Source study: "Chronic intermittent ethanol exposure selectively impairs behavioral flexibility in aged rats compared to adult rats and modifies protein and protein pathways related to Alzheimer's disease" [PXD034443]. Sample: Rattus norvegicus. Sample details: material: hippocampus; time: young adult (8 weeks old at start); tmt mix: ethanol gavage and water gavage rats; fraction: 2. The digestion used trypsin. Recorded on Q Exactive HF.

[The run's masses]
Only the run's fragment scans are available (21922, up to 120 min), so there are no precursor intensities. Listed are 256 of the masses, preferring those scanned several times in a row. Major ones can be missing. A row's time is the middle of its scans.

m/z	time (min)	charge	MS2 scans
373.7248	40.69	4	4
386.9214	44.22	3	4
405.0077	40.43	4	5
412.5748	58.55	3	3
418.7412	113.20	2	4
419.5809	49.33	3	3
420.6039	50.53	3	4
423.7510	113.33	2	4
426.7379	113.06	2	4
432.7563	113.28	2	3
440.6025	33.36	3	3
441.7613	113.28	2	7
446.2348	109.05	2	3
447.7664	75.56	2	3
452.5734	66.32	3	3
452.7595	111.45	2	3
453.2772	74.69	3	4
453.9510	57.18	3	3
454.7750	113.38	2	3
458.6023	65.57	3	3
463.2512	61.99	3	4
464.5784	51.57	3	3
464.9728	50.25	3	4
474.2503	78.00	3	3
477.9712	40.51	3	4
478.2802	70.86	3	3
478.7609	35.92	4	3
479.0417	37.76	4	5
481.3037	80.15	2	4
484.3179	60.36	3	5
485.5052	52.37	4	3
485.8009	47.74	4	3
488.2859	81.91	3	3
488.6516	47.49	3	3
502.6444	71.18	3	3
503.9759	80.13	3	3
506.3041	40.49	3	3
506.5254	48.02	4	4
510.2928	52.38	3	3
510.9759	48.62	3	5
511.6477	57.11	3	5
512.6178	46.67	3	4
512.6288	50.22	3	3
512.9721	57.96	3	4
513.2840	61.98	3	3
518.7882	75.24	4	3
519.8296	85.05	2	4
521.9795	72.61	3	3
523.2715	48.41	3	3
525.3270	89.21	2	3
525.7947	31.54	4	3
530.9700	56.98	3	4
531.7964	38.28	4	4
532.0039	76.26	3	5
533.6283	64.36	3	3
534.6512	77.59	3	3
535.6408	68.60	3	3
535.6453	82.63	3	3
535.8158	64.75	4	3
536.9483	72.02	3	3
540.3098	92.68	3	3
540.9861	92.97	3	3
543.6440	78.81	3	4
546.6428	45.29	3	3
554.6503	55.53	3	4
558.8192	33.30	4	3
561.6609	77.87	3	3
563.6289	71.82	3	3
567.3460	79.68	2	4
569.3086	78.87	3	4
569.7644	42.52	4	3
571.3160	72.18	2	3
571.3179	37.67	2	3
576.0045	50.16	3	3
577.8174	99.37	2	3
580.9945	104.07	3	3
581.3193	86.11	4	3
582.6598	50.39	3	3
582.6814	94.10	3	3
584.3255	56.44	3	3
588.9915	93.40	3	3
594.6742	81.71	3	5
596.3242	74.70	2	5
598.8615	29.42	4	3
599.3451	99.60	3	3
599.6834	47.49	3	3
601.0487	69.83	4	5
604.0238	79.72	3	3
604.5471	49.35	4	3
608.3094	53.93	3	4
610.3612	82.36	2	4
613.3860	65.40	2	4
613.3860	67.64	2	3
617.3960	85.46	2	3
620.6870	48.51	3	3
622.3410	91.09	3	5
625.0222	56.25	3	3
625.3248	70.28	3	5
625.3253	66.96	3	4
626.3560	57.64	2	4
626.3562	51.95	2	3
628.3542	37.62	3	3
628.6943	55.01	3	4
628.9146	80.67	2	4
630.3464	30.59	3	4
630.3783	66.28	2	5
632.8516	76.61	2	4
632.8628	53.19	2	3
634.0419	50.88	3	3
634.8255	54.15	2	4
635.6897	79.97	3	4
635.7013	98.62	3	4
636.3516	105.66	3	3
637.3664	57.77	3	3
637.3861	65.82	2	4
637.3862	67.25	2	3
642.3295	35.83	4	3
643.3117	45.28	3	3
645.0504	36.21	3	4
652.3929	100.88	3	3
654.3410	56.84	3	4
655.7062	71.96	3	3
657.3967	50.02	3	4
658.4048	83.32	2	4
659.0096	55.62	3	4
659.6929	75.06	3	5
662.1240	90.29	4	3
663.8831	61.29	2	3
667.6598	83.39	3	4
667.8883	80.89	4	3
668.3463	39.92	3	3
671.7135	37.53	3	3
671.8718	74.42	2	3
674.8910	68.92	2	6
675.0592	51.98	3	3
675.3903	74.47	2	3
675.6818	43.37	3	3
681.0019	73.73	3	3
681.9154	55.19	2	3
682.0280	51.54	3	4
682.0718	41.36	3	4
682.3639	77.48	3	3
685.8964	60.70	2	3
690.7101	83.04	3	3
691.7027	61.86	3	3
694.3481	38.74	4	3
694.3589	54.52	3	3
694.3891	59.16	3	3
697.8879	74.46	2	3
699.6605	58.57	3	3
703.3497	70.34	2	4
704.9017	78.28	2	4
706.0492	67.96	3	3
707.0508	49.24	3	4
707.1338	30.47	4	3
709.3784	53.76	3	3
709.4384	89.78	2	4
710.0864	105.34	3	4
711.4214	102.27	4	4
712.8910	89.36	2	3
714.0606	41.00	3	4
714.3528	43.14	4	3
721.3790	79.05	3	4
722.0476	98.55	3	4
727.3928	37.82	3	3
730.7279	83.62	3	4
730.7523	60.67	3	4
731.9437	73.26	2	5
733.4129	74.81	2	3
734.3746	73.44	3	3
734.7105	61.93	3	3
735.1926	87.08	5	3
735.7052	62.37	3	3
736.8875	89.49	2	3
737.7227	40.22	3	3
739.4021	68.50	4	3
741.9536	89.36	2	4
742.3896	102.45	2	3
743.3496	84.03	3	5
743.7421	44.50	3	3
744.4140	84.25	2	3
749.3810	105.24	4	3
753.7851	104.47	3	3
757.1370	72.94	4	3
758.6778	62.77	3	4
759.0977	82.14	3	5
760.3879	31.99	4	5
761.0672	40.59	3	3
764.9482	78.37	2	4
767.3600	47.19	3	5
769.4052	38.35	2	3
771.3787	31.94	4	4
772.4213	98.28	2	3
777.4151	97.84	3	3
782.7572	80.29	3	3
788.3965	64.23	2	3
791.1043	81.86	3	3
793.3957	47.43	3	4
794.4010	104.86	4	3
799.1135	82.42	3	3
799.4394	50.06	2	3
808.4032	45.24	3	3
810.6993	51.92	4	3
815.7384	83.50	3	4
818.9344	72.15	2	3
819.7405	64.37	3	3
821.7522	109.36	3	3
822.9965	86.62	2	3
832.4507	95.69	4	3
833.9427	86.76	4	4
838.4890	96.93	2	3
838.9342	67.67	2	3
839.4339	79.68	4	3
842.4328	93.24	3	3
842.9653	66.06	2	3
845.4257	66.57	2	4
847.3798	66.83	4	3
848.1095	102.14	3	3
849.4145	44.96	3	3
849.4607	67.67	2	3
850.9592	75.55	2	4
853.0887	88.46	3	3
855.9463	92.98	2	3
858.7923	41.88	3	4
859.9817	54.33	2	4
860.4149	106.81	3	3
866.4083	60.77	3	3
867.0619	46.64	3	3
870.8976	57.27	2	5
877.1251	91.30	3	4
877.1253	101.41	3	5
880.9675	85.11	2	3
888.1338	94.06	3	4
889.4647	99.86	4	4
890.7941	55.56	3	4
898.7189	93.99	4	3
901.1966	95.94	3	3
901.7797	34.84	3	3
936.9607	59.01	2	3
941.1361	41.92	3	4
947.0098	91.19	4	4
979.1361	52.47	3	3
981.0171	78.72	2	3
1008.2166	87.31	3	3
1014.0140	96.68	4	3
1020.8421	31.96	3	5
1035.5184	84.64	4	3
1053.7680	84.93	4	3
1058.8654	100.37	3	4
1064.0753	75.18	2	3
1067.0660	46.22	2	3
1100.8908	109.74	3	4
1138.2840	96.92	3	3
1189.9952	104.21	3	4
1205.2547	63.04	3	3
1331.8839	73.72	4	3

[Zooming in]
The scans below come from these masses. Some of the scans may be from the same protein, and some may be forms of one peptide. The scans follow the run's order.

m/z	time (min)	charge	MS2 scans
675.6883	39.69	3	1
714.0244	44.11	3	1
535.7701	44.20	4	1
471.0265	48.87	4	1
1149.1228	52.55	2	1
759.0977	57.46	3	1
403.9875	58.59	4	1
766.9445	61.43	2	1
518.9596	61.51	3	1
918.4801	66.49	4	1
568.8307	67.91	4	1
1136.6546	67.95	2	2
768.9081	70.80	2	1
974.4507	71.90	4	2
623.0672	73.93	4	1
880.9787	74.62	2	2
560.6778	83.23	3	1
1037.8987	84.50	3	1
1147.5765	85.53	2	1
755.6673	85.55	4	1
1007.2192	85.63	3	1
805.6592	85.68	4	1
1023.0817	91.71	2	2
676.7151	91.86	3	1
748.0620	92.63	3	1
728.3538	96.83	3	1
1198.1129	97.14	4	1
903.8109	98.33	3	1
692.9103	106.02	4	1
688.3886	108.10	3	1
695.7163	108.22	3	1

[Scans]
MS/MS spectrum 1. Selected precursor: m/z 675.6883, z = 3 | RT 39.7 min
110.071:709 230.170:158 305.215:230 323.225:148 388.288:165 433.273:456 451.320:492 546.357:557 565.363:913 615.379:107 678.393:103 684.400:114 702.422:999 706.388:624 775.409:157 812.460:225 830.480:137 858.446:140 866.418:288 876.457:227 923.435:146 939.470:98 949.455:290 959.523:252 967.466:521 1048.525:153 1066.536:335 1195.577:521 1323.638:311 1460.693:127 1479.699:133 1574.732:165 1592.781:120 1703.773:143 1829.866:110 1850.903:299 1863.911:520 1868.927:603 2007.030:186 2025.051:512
Assignments:
451.320 y1
565.363 y2
702.422 y3
830.480 y4
959.523 y5
1479.699 y9
1592.781 y10
433.273 b1
546.357 b2
706.388 b3
866.418 b4
967.466 b5
1066.536 b6
1195.577 b7
1323.638 b8
1460.693 b9
1574.732 b10
949.455 b5-H2O
1048.525 b6-H2O
678.393 a3
939.470 a5
2025.051 parent
110.071 imm(H)
305.215 whole tag
Best match: [+304.2071]-QLC[+57.0215]C[+57.0215]TVEQHNK[+304.2071] (0.99)

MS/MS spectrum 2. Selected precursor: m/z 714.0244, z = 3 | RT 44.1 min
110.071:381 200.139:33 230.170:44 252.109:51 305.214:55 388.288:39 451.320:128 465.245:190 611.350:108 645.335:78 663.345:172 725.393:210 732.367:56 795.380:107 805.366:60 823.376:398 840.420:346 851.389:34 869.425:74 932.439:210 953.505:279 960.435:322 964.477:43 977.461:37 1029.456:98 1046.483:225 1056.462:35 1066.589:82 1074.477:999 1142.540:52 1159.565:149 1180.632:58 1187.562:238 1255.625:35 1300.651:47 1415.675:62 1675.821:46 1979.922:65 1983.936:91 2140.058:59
Assignments:
451.320 y1
611.350 y2
725.393 y3
840.420 y4
953.505 y5
1066.589 y6
1180.632 y7
1675.821 y11
465.245 b1
663.345 b3
823.376 b4
960.435 b5
1074.477 b6
1187.562 b7
1300.651 b8
1415.675 b9
645.335 b3-H2O
805.366 b4-H2O
1056.462 b6-H2O
795.380 a4
932.439 a5
1046.483 a6
1159.565 a7
2140.058 parent
252.109 internal HN
110.071 imm(H)
305.214 whole tag
Best match: [+304.2071]-C[+57.0215]PTC[+57.0215]HNIIDNC[+57.0215]K[+304.2071] (0.99)

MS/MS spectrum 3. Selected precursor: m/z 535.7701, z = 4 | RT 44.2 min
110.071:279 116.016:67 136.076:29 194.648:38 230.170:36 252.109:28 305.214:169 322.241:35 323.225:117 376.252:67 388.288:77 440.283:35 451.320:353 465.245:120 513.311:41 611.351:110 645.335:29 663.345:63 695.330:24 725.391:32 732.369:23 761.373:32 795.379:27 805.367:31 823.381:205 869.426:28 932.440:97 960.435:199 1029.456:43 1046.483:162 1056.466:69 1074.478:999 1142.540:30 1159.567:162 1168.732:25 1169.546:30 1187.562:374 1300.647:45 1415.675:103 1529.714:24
The same neutral mass as scan 2, in a different charge state and at about the same time. Recurring here: that scan's b5, b6, b7, b8, b9, y1, y2 and y3.
Assignments:
451.320 y1
611.351 y2
725.391 y3
465.245 b1
663.345 b3
823.381 b4
960.435 b5
1074.478 b6
1187.562 b7
1300.647 b8
1415.675 b9
1529.714 b10
645.335 b3-H2O
805.367 b4-H2O
1056.466 b6-H2O
1169.546 b7-H2O
795.379 a4
932.440 a5
1046.483 a6
1159.567 a7
252.109 internal HN
110.071 imm(H)
305.214 whole tag
Best match: [+304.2071]-C[+57.0215]PTC[+57.0215]HNIIDNC[+57.0215]K[+304.2071] (0.99)

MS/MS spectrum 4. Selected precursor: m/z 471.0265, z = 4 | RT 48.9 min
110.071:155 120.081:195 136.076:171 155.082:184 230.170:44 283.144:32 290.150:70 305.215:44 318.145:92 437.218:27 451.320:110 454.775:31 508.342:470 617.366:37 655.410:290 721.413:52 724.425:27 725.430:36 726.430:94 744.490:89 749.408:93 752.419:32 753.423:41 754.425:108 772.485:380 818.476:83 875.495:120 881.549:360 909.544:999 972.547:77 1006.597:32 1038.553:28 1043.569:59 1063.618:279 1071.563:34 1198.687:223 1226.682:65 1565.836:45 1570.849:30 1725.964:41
Assignments:
451.320 y1
508.342 y2
110.071 imm(H)
120.081 imm(F)
305.215 whole tag
Best match: [+304.2071]-HSVFVIGNAGSGK[+304.2071] (0.30) / [+304.2071]-RVDPTVGWTGGK[+304.2071] (0.05) / something unlisted (0.65)

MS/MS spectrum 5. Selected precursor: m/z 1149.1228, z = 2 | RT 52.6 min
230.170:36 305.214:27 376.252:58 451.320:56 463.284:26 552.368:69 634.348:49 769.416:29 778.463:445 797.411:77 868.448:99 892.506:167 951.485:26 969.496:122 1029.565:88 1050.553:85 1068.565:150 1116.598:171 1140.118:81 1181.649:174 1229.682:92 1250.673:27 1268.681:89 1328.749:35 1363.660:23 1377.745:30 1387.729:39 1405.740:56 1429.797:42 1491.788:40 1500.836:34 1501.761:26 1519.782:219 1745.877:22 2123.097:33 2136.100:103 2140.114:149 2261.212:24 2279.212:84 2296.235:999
Assignments:
451.320 y1
552.368 y2
778.463 y4
892.506 y5
1029.565 y6
1116.598 y7
1229.682 y8
1328.749 y9
1429.797 y10
1500.836 y11
376.252 b1
463.284 b2
634.348 b4
797.411 b5
868.448 b6
969.496 b7
1068.565 b8
1181.649 b9
1268.681 b10
1405.740 b11
1519.782 b12
1745.877 b14
951.485 b7-H2O
1050.553 b8-H2O
1250.673 b10-H2O
1387.729 b11-H2O
1501.761 b12-H2O
769.416 a5
1377.745 a11
1491.788 a12
1140.118 parent-H2O²⁺
305.214 whole tag
Best match: [+304.2071]-ASGNYATVISHNPETK[+304.2071] (0.99)

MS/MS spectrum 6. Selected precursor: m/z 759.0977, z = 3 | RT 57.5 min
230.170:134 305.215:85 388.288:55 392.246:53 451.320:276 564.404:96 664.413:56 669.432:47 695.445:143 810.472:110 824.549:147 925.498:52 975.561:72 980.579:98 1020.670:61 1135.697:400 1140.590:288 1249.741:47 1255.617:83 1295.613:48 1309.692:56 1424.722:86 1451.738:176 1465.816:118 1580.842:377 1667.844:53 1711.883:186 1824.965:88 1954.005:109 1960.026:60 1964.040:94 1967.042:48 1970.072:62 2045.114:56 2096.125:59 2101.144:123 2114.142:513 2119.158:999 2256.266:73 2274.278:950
Assignments:
451.320 y1
564.404 y2
695.445 y3
810.472 y4
925.498 y5
1140.590 y8
1255.617 y9
1451.738 y11
392.246 b1
824.549 b2
1020.670 b4
1135.697 b5
1249.741 b7
1465.816 b9
1580.842 b10
1711.883 b11
1824.965 b12
305.215 whole tag
Best match: [+304.2071]-SK[+304.2071]PVDGGTDDMIK[+304.2071] (0.99)

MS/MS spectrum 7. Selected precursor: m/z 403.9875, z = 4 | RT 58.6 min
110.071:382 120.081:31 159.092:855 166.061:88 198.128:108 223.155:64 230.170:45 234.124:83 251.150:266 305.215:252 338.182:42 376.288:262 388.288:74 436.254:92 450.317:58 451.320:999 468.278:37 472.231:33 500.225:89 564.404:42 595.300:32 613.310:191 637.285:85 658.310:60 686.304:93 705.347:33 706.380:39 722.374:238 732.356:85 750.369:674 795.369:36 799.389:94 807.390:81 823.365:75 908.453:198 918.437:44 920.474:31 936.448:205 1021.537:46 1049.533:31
Assignments:
451.320 y1
564.404 y2
251.150 b2
338.182 b3
613.310 b5
750.369 b6
936.448 b7
1049.533 b8
234.124 b4-H2O²⁺
595.300 b5-H2O
732.356 b6-H2O
918.437 b7-H2O
223.155 a2
722.374 a6
908.453 a7
1021.537 a8
500.225 internal HSFQ
110.071 imm(H)
120.081 imm(F)
159.092 imm(W)
305.215 whole tag
Best match: LHSFQHWLIK[+304.2071] (0.99)

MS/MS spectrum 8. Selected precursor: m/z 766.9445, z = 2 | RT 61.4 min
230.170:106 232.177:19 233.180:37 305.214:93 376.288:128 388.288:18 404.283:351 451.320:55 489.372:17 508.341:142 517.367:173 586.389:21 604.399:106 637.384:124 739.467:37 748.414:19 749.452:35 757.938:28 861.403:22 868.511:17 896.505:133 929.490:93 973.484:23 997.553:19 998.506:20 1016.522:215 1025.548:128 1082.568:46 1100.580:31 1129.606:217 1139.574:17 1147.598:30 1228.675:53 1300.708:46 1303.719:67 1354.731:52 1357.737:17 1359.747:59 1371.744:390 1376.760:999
Assignments:
451.320 y1
508.341 y2
637.384 y3
929.490 y5
1016.522 y6
1129.606 y7
404.283 b1
517.367 b2
604.399 b3
896.505 b5
1025.548 b6
1082.568 b7
748.414 y4-H2O
998.506 y6-H2O
586.389 b3-H2O
749.452 b4-H2O
376.288 a1
489.372 a2
868.511 a5
997.553 a6
757.938 parent-H2O²⁺
305.214 whole tag
Best match: [+304.2071]-VISYEEGK[+304.2071] (0.99)

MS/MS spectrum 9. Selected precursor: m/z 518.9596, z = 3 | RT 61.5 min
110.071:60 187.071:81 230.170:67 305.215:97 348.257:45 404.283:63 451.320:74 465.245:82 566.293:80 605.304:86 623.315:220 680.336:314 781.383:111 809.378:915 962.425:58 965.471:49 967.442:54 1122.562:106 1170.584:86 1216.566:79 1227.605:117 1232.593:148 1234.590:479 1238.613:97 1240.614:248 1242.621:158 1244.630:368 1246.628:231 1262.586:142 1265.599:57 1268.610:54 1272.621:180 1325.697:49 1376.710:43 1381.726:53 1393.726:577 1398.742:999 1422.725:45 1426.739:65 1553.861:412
Assignments: no assignments
Best match: not identified

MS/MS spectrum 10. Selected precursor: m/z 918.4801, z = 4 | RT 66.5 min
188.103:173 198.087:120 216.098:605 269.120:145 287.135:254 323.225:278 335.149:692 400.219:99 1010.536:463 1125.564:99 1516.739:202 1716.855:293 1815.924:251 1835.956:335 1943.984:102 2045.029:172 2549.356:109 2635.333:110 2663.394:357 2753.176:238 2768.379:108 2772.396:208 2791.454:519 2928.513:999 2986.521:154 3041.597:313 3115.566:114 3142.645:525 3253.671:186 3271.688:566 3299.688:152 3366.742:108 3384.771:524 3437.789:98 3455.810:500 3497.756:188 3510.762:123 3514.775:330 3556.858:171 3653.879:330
Assignments:
335.149 y2
1010.536 y5
1125.564 y6
1516.739 y9
1716.855 y11
1815.924 y12
1943.984 y13
2045.029 y14
1835.956 parent²⁺
Best match: [+304.2071]-NTALETLHQNSITQVSIYEVDK[+304.2071]QDC[+57.0215]R (0.90)

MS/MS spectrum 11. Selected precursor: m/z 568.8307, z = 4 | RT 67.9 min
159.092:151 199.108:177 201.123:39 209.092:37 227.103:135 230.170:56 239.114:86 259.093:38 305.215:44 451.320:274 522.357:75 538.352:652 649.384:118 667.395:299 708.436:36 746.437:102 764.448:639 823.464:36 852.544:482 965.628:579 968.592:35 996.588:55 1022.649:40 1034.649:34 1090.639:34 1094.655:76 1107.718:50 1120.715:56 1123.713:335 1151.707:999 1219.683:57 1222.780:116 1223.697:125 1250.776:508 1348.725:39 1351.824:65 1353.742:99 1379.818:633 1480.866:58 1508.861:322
Assignments:
451.320 y1
538.352 y2
667.395 y3
764.448 y4
852.544 b2
965.628 b3
1151.707 b4
1250.776 b5
1379.818 b6
1508.861 b7
649.384 y3-H2O
746.437 y4-H2O
1123.713 a4
1222.780 a5
1351.824 a6
1480.866 a7
199.108 internal EP-CO
209.092 internal EP-H2O
227.103 internal EP
259.093 internal EE
159.092 imm(W)
305.215 whole tag
Best match: [+304.2071]-K[+304.2071]DIWVEEPESK[+304.2071] (0.99)

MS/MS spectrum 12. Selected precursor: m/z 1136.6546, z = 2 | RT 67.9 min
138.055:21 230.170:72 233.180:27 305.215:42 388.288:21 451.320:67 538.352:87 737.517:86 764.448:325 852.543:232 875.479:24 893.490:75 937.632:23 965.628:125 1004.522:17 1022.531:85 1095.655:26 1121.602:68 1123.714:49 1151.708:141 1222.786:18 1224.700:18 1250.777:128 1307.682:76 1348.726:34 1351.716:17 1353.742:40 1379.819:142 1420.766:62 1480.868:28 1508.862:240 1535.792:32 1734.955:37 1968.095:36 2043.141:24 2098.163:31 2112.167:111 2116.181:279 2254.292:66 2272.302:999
Same neutral mass as scan 11, in a different charge state and at about the same time. The peaks in common include scan 11's b3, b4, b5, b6, b7, y1, y2 and y4.
Assignments:
451.320 y1
538.352 y2
764.448 y4
893.490 y5
1022.531 y6
1121.602 y7
1307.682 y8
1420.766 y9
1535.792 y10
737.517 b1
852.543 b2
965.628 b3
1151.708 b4
1250.777 b5
1379.819 b6
1508.862 b7
1734.955 b9
875.479 y5-H2O
1004.522 y6-H2O
937.632 a3
1123.714 a4
1222.786 a5
1480.868 a7
2272.302 parent
305.215 whole tag
Best match: [+304.2071]-K[+304.2071]DIWVEEPESK[+304.2071] (0.99)

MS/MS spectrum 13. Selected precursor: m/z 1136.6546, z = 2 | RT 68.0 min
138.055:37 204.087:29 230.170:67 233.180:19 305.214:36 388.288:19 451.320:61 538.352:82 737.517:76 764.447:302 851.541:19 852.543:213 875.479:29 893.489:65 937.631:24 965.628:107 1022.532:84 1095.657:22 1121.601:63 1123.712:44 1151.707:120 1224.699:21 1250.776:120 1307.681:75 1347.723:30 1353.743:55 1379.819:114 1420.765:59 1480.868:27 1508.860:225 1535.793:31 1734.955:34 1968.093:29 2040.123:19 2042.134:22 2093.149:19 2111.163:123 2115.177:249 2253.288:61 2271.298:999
Same precursor as scan 12 and at about the same time. Recurring here: that scan's y2, y4, y5, y6, y7, y8, y9 and y10.
Assignments:
451.320 y1
538.352 y2
764.447 y4
893.489 y5
1022.532 y6
1121.601 y7
1307.681 y8
1420.765 y9
1535.793 y10
737.517 b1
852.543 b2
965.628 b3
1151.707 b4
1250.776 b5
1379.819 b6
1508.860 b7
1734.955 b9
875.479 y5-H2O
937.631 a3
1123.712 a4
1480.868 a7
305.214 whole tag
Best match: [+304.2071]-K[+304.2071]DIWVEEPESK[+304.2071] (0.99)

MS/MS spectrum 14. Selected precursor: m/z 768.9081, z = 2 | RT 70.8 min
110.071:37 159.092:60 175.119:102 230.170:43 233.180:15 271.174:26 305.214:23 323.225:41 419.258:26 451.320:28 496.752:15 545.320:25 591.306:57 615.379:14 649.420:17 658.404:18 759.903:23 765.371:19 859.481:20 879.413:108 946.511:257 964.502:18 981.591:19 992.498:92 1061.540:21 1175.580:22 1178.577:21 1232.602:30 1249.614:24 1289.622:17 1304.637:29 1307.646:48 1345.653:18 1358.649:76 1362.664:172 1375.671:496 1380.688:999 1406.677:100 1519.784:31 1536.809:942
Assignments:
175.119 y1
545.320 y4
658.404 y5
859.481 y7
946.511 y8
1061.540 y9
1175.580 y10
591.306 b3
765.371 b5
879.413 b6
992.498 b7
1178.577 b8
1249.614 b9
271.174 y2-NH3
964.502 a7
759.903 parent-H2O²⁺
1536.809 parent
159.092 imm(W)
305.214 whole tag
Best match: [+304.2071]-GNN[+0.9840]SSNIWALR (0.98)

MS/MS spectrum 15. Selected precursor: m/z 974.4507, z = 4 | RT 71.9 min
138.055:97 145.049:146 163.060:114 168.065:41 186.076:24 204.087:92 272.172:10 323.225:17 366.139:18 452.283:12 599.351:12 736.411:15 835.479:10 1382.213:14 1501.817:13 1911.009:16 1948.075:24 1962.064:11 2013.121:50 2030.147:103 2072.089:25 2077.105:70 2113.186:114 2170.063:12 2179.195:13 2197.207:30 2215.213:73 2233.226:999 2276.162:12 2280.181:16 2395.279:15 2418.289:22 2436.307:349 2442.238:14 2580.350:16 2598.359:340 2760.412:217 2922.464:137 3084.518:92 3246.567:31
Assignments: no assignments
Best match: no confident match

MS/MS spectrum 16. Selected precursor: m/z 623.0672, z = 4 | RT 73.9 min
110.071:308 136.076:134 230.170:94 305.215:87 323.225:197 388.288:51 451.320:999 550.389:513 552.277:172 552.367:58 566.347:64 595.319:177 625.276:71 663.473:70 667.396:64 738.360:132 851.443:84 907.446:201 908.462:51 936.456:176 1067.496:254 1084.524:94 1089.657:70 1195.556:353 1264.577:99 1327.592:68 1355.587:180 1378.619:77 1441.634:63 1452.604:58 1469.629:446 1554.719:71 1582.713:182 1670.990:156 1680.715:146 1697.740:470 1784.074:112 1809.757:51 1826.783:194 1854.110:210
Assignments:
451.320 y1
550.389 y2
663.473 y3
936.456 b5
1067.496 b6
1195.556 b7
1355.587 b8
1469.629 b9
1582.713 b10
1697.740 b11
1826.783 b12
1452.604 b9-NH3
1680.715 b11-NH3
1809.757 b12-NH3
908.462 a5
1327.592 a8
1441.634 a9
1554.719 a10
110.071 imm(H)
305.215 whole tag
Best match: [+304.2071]-HMSEFMQC[+57.0215]NLDELVK[+304.2071] (0.99)

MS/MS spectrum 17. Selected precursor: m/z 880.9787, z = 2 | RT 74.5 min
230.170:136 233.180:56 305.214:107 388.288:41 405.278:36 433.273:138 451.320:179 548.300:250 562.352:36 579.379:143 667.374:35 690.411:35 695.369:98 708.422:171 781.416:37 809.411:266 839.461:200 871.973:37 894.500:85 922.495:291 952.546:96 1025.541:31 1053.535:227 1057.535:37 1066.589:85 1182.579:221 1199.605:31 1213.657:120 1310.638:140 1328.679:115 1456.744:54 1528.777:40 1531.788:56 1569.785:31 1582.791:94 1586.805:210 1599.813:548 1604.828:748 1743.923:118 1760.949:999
Assignments:
451.320 y1
579.379 y2
708.422 y3
839.461 y4
952.546 y5
1066.589 y6
1213.657 y7
1328.679 y8
433.273 b1
548.300 b2
695.369 b3
809.411 b4
922.495 b5
1053.535 b6
1182.579 b7
1310.638 b8
562.352 y2-NH3
690.411 y3-H2O
405.278 a1
667.374 a3
781.416 a4
894.500 a5
1025.541 a6
871.973 parent-H2O²⁺
1760.949 parent
305.214 whole tag
Best match: [+304.2071]-QDFNLMEQK[+304.2071] (0.99)

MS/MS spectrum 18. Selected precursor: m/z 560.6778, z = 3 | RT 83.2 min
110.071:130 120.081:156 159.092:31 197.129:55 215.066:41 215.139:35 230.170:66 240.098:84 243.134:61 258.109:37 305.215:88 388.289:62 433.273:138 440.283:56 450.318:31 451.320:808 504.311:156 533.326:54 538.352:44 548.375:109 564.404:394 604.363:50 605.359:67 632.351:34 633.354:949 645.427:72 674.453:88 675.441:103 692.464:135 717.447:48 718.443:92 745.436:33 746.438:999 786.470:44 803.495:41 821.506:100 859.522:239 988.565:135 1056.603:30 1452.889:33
Assignments:
451.320 y1
564.404 y2
692.464 y3
821.506 y4
433.273 b1
504.311 b2
633.354 b3
746.438 b4
859.522 b5
988.565 b6
674.453 y3-H2O
675.441 y3-NH3
803.495 y4-H2O
605.359 a3
718.443 a4
215.139 internal EL-CO
240.098 internal EQ-H2O
243.134 internal EL
258.109 internal EQ
305.215 whole tag
Best match: [+304.2071]-QAELLEQLK[+304.2071] (0.99)

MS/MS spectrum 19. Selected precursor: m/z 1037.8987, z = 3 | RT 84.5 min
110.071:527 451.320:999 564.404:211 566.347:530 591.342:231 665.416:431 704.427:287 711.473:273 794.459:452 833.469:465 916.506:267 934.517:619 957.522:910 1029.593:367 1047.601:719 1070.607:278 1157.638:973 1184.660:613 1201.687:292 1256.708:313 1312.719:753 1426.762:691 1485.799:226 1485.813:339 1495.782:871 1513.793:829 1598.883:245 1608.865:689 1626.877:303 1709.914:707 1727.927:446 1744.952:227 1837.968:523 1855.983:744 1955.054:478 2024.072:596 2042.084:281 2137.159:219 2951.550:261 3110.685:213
Relative to scan 10, this peptide measures about 559.22 Da lighter. Shifted by that mass: scan 10's y5 to 451.320 (y1 here), y6 to 566.347 (y2 here), y9 to 957.522 (y5 here), y11 to 1157.638 (y7 here), y12 to 1256.708 (y8 here).
Assignments:
451.320 y1
566.347 y2
665.416 y3
794.459 y4
957.522 y5
1070.607 y6
1157.638 y7
1256.708 y8
1485.813 y10
1598.883 y11
591.342 b3
704.427 b4
833.469 b5
934.517 b6
1047.601 b7
1184.660 b8
1312.719 b9
1426.762 b10
1513.793 b11
1626.877 b12
1727.927 b13
1855.983 b14
1955.054 b15
2042.084 b16
916.506 b6-H2O
1029.593 b7-H2O
1495.782 b11-H2O
1608.865 b12-H2O
1709.914 b13-H2O
1837.968 b14-H2O
2024.072 b16-H2O
2137.159 b17-H2O
1485.799 a11
110.071 imm(H)
Best match: [+304.2071]-NTALETLHQNSITQVSIYEVDK[+304.2071] (0.99)

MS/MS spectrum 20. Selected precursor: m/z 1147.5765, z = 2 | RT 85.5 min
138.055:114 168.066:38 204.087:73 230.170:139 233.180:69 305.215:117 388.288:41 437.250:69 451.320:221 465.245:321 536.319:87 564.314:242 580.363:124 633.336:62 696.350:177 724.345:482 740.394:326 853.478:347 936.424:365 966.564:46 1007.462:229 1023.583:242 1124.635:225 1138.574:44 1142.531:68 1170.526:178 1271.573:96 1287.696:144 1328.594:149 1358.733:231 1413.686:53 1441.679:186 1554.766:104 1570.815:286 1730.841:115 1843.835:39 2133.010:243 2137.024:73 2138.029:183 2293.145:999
Assignments:
451.320 y1
580.363 y2
740.394 y3
853.478 y4
966.564 y5
1023.583 y6
1124.635 y7
1287.696 y8
1358.733 y9
1570.815 y11
1730.841 y12
465.245 b1
564.314 b2
724.345 b3
936.424 b5
1007.462 b6
1170.526 b7
1271.573 b8
1328.594 b9
1441.679 b10
1554.766 b11
1843.835 b13
437.250 a1
536.319 a2
696.350 a3
1142.531 a7
1413.686 a10
1138.574 parent-H2O²⁺
305.215 whole tag
Best match: [+304.2071]-C[+57.0215]VC[+57.0215]PDAYTGILC[+57.0215]EK[+304.2071] (0.99)

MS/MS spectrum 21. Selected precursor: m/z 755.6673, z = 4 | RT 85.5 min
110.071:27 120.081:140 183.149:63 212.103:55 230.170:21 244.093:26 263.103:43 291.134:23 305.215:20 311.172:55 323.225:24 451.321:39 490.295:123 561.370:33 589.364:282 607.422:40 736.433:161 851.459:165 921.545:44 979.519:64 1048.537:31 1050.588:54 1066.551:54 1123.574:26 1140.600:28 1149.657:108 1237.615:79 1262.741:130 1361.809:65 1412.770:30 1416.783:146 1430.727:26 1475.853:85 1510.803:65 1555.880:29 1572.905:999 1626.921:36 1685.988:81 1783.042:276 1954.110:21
Assignments:
451.321 y1
607.422 y2
921.545 y5
1050.588 y6
1149.657 y7
1262.741 y8
1361.809 y9
1475.853 y10
1572.905 y11
1685.988 y12
1783.042 y13
1954.110 y15
490.295 b2
589.364 b3
736.433 b4
851.459 b5
979.519 b6
1066.551 b7
1123.574 b8
1237.615 b9
1555.880 y11-NH3
1048.537 b7-H2O
1430.727 b11-NH3
561.370 a3
212.103 internal NP
244.093 internal DQ
263.103 internal FD
311.172 internal PNV
120.081 imm(F)
305.215 whole tag
Best match: [+304.2071]-GQVFDQSGNPLPNVIVEAQDRK[+304.2071] (0.99)

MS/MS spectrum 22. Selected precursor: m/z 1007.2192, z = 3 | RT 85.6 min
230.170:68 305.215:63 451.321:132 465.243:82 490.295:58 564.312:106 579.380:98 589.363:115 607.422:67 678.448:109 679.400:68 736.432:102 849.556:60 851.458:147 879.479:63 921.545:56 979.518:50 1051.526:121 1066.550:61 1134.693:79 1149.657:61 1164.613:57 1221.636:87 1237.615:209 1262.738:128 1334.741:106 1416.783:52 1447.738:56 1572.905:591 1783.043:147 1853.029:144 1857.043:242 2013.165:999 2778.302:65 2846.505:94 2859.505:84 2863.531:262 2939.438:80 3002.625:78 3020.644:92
Same neutral mass as scan 21, at another charge and at about the same time. The peaks in common include that scan's b9, y1, y2, y5, y7, y8, y11 and y13.
Assignments:
451.321 y1
607.422 y2
921.545 y5
1149.657 y7
1262.738 y8
1572.905 y11
1783.043 y13
490.295 b2
589.363 b3
736.432 b4
851.458 b5
979.518 b6
1066.550 b7
1237.615 b9
305.215 whole tag
Best match: [+304.2071]-GQVFDQSGNPLPNVIVEAQDRK[+304.2071] (0.99)

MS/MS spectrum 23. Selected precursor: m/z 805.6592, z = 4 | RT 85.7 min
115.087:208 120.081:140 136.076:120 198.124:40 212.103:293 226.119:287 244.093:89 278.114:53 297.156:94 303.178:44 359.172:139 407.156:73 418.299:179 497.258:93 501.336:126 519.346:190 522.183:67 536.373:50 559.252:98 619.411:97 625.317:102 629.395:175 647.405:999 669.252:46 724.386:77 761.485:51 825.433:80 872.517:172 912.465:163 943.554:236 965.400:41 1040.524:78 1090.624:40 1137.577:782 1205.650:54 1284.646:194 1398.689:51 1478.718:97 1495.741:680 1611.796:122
Assignments:
303.178 y3
497.258 y5
625.317 y6
724.386 y7
825.433 y8
912.465 y9
1040.524 y10
1137.577 y11
1284.646 y12
1398.689 y13
1495.741 y14
418.299 b1
519.346 b2
647.405 b3
872.517 b5
943.554 b6
1090.624 b7
1205.650 b8
1611.796 b11
1478.718 y14-NH3
501.336 b2-H2O
629.395 b3-H2O
619.411 a3
198.124 internal QP-CO
212.103 internal PN
226.119 internal QP
244.093 internal NE
278.114 internal YN
297.156 internal PQA
359.172 internal PNF
407.156 internal YNE
522.183 internal DYNE
559.252 internal PQAFD
120.081 imm(F)
136.076 imm(Y)
Best match: [+304.2071]-LTQPQAFDYNEIPNFPQSTVQGHAGR (0.99)

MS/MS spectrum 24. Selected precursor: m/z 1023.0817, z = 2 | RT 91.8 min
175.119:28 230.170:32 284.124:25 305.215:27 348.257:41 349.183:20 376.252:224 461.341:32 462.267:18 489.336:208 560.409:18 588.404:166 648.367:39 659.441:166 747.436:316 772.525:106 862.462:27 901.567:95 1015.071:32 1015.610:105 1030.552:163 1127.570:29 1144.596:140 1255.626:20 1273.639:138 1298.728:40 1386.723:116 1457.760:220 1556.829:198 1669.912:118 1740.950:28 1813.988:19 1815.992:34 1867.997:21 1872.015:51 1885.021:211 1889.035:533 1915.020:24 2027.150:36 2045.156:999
Assignments:
175.119 y1
349.183 y3
462.267 y4
648.367 y6
747.436 y7
862.462 y8
1030.552 y10
1144.596 y11
1273.639 y12
1386.723 y13
1457.760 y14
1556.829 y15
1669.912 y16
376.252 b1
489.336 b2
588.404 b3
659.441 b4
772.525 b5
901.567 b6
1015.610 b7
1298.728 b10
1127.570 y11-NH3
1255.626 y12-H2O
348.257 a1
461.341 a2
560.409 a3
2045.156 parent
284.124 internal PAD
305.215 whole tag
Best match: [+304.2071]-AIVAIENPADVSVISSR (0.99)

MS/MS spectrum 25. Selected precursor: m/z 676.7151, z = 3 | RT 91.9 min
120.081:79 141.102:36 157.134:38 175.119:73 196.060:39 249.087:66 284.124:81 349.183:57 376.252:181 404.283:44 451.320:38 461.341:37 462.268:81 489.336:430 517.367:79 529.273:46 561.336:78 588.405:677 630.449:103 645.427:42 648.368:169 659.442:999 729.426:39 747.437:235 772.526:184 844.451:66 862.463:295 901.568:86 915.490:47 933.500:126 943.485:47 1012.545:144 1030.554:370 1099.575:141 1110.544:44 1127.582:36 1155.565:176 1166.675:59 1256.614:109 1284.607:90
Relative to scan 24, this peptide measures about 17.03 Da lighter. Shared peaks include scan 24's b6, y1, y3, y4, y6, y7, y8 and y10. Moved by the same mass: scan 24's y12 to 1256.614.
Assignments:
175.119 y1
349.183 y3
462.268 y4
561.336 y5
648.368 y6
747.437 y7
862.463 y8
933.500 y9
1030.554 y10
1256.614 y12
376.252 b1
489.336 b2
588.405 b3
659.442 b4
772.526 b5
901.568 b6
1166.675 b9
729.426 y7-H2O
844.451 y8-H2O
915.490 y9-H2O
1012.545 y10-H2O
1110.544 y11-NH3
461.341 a2
284.124 internal PAD
Best match: [+304.2071]-AIVAIEN[-17.0265]PADVSVISSR (0.90)

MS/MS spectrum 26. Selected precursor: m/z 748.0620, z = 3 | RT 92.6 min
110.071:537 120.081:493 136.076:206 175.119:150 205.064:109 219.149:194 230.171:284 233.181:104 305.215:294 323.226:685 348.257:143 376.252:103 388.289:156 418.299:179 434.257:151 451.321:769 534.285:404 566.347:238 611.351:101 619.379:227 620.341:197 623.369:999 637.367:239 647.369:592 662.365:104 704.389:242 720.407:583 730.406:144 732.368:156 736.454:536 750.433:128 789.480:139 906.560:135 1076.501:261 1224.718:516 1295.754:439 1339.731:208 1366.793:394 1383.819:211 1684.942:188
Assignments:
451.321 y1
566.347 y2
623.369 y3
736.454 y4
906.560 y6
732.368 b8
1076.501 b11
219.149 a2
120.081 imm(F)
305.215 whole tag
Best match: FVGGSGQVSEQIM[+15.9949]GLLGDK[+304.2071] (0.90)

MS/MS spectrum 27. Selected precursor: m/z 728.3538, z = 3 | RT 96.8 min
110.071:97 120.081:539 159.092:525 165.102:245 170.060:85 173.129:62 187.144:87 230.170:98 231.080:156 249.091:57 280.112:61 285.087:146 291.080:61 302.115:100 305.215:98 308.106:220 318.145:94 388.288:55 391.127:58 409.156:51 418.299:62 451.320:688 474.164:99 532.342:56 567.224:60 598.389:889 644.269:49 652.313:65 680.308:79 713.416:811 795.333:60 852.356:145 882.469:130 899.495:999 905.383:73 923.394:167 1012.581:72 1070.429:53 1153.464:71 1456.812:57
Assignments:
451.320 y1
598.389 y2
713.416 y3
899.495 y4
1012.581 y5
308.106 b2
409.156 b3
567.224 b5
680.308 b6
795.333 b7
852.356 b8
923.394 b9
1070.429 b10
882.469 y4-NH3
905.383 b9-H2O
1153.464 b11-H2O
280.112 a2
652.313 a6
231.080 internal M[+15.9949]T-H2O
249.091 internal M[+15.9949]T
302.115 internal WD
391.127 internal DGAM[+15.9949]
120.081 imm(F)
159.092 imm(W)
305.215 whole tag
Best match: FC[+57.0215]TTGIDGAM[+15.9949]TIWDFK[+304.2071] (0.99)

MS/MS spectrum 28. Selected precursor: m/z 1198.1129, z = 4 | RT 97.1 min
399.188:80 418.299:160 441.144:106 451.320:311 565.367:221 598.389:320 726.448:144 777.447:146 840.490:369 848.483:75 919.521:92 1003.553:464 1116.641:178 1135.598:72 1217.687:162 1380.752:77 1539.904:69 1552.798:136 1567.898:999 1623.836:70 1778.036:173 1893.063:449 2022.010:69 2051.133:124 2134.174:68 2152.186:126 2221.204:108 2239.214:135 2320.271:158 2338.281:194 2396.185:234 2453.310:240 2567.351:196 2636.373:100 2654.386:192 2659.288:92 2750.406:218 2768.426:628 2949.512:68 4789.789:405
Assignments: no assignments
Best match: no confident match

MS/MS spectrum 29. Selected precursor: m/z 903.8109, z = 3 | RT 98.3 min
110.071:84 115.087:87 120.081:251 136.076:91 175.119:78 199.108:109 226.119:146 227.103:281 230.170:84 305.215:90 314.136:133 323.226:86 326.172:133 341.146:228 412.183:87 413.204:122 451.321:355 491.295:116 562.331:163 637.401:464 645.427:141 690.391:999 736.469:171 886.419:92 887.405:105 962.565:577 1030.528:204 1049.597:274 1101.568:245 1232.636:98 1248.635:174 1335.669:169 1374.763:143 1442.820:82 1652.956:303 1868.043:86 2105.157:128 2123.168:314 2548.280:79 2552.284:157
Assignments:
451.321 y1
637.401 y2
736.469 y3
962.565 y5
1049.597 y6
1374.763 y9
491.295 b1
562.331 b2
690.391 b3
1030.528 b6
1101.568 b7
1248.635 b8
1335.669 b9
199.108 internal PE-CO
226.119 internal QP
227.103 internal PE
314.136 internal SPE
326.172 internal PEV
341.146 internal PQD
412.183 internal PQDA
413.204 internal SPEV
120.081 imm(F)
305.215 whole tag
Best match: [+304.2071]-WAQPQDAFSPEVSPEVWK[+304.2071] (0.99)

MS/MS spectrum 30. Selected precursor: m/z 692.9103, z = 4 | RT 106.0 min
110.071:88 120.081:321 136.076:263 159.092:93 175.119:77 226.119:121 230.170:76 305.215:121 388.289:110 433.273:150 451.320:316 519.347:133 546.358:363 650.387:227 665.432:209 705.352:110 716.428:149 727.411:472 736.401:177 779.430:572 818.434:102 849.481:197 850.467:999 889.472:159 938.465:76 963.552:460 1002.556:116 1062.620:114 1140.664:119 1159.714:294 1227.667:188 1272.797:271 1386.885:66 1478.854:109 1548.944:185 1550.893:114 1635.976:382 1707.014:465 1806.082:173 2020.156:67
Assignments:
175.119 y1
727.411 y6
1159.714 y7
1272.797 y8
1548.944 y10
1635.976 y11
1707.014 y12
1806.082 y13
519.347 b2
650.387 b3
779.430 b4
850.467 b5
963.552 b6
1062.620 b7
136.076 imm(Y)
305.215 whole tag
Best match: [+304.2071]-TLMEALVASYLIK[+304.2071]PEVQVR (0.99)
Probably co-isolated: [+304.2071]-LGC[+57.0215]TLPQLAIAWC[+57.0215]LR [z=3] - y5 705.352, b4 736.401, y6 818.434, b5 849.481, y7 889.472, y8 1002.556, y10 1227.667

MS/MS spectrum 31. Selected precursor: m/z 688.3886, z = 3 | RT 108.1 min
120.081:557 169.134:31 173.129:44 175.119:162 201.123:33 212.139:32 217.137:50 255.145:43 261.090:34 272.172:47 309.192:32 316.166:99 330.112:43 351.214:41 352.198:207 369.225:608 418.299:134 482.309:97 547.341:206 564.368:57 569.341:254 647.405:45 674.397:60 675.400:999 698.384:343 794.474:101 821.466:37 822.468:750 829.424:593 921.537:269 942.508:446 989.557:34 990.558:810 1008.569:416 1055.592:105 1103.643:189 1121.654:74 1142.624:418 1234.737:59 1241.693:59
Assignments:
175.119 y1
272.172 y2
369.225 y3
482.309 y4
569.341 y5
698.384 y6
829.424 y7
942.508 y8
1055.592 y9
1142.624 y10
1241.693 y11
418.299 b1
547.341 b2
675.400 b3
822.468 b4
921.537 b5
1008.569 b6
1121.654 b7
1234.737 b8
255.145 y2-NH3
351.214 y3-H2O
352.198 y3-NH3
990.558 b6-H2O
1103.643 b7-H2O
647.405 a3
794.474 a4
173.129 internal SI-CO
201.123 internal SI
261.090 internal ME
120.081 imm(F)
Best match: [+304.2071]-LEQFVSILMESIPPR (0.99)

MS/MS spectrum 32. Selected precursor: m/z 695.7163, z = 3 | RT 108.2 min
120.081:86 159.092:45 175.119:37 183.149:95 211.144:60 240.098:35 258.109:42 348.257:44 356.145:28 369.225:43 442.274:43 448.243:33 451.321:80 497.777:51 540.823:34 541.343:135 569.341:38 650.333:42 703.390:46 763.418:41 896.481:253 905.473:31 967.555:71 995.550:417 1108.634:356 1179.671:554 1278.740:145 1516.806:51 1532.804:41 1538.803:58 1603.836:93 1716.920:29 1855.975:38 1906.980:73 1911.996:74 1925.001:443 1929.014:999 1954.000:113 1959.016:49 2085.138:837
Assignments: no assignments
Best match: no confident match

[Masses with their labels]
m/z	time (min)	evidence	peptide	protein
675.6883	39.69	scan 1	[+304.2071]-QLC[+57.0215]C[+57.0215]TVEQHNK[+304.2071]	Gcc2
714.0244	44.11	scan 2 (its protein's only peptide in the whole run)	[+304.2071]-C[+57.0215]PTC[+57.0215]HNIIDNC[+57.0215]K[+304.2071]	Nt5c3a (rests on one peptide)
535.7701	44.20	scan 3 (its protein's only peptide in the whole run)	[+304.2071]-C[+57.0215]PTC[+57.0215]HNIIDNC[+57.0215]K[+304.2071]	Nt5c3a (rests on one peptide)
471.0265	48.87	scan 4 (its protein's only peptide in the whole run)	[+304.2071]-HSVFVIGNAGSGK[+304.2071] (only a guess)	Dnah17, if the peptide is right (rests on one peptide)
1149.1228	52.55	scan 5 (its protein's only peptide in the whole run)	[+304.2071]-ASGNYATVISHNPETK[+304.2071]	Rpl8 (rests on one peptide)
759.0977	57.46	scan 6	[+304.2071]-SK[+304.2071]PVDGGTDDMIK[+304.2071]	Gcc2
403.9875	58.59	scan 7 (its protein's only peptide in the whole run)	LHSFQHWLIK[+304.2071]	Mt-atp6 (rests on one peptide)
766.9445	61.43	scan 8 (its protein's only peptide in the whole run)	[+304.2071]-VISYEEGK[+304.2071]	Rheb (rests on one peptide)
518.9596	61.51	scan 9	unlabelled	-
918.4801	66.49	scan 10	[+304.2071]-NTALETLHQNSITQVSIYEVDK[+304.2071]QDC[+57.0215]R	Arpc1a
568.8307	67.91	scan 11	[+304.2071]-K[+304.2071]DIWVEEPESK[+304.2071]	Maoa
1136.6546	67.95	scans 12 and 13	[+304.2071]-K[+304.2071]DIWVEEPESK[+304.2071]	Maoa
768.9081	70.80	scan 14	[+304.2071]-GNN[+0.9840]SSNIWALR	Add2
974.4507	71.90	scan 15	unlabelled	-
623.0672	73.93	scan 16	[+304.2071]-HMSEFMQC[+57.0215]NLDELVK[+304.2071]	Psma1
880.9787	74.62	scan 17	[+304.2071]-QDFNLMEQK[+304.2071]	Add2
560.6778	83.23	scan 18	[+304.2071]-QAELLEQLK[+304.2071]	Gcc2
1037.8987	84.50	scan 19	[+304.2071]-NTALETLHQNSITQVSIYEVDK[+304.2071]	Arpc1a
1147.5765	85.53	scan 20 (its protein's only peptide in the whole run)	[+304.2071]-C[+57.0215]VC[+57.0215]PDAYTGILC[+57.0215]EK[+304.2071]	Ntng1 (rests on one peptide)
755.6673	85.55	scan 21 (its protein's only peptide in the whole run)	[+304.2071]-GQVFDQSGNPLPNVIVEAQDRK[+304.2071]	Cpm (rests on one peptide)
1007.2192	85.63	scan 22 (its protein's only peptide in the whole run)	[+304.2071]-GQVFDQSGNPLPNVIVEAQDRK[+304.2071]	Cpm (rests on one peptide)
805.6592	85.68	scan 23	[+304.2071]-LTQPQAFDYNEIPNFPQSTVQGHAGR	Pnp
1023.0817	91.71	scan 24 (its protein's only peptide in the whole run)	[+304.2071]-AIVAIENPADVSVISSR	Rpsa (rests on one peptide)
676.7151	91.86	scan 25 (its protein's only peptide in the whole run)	[+304.2071]-AIVAIEN[-17.0265]PADVSVISSR	Rpsa (rests on one peptide)
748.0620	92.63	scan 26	FVGGSGQVSEQIM[+15.9949]GLLGDK[+304.2071]	Maoa
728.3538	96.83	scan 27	FC[+57.0215]TTGIDGAM[+15.9949]TIWDFK[+304.2071]	Arpc1a
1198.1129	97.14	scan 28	unlabelled	-
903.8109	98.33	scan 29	[+304.2071]-WAQPQDAFSPEVSPEVWK[+304.2071]	Agk
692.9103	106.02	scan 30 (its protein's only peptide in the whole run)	[+304.2071]-TLMEALVASYLIK[+304.2071]PEVQVR	Ecpas (rests on one peptide)
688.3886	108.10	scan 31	[+304.2071]-LEQFVSILMESIPPR	Pnp
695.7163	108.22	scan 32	unlabelled	-

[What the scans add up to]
- Scans 1, 6 and 18: 3 peptides of GRIP and coiled-coil domain-containing protein 2 (Gcc2, D3ZZL9). These scans cover residues 59-71, 162-170 and 409-419 of its 1679 residues.
- Scans 10, 19 and 27: 3 peptides of Actin-related protein 2/3 complex subunit 1A (Arpc1a, Q99PD4). These scans cover residues 316-341 and 343-358 of its 370 residues.
- Scans 11, 12, 13 and 26: 2 peptides of Amine oxidase [flavin-containing] A (Maoa, P21396). These scans cover residues 219-237 and 469-479 of its 526 residues.
- Scans 14 and 17: 2 peptides of Beta-adducin (Add2, Q05764). These scans cover residues 43-51 and 78-88 of its 725 residues.
- Scans 23 and 31: 2 peptides of Purine nucleoside phosphorylase (Pnp, P85973). These scans cover residues 42-67 and 271-285 of its 289 residues.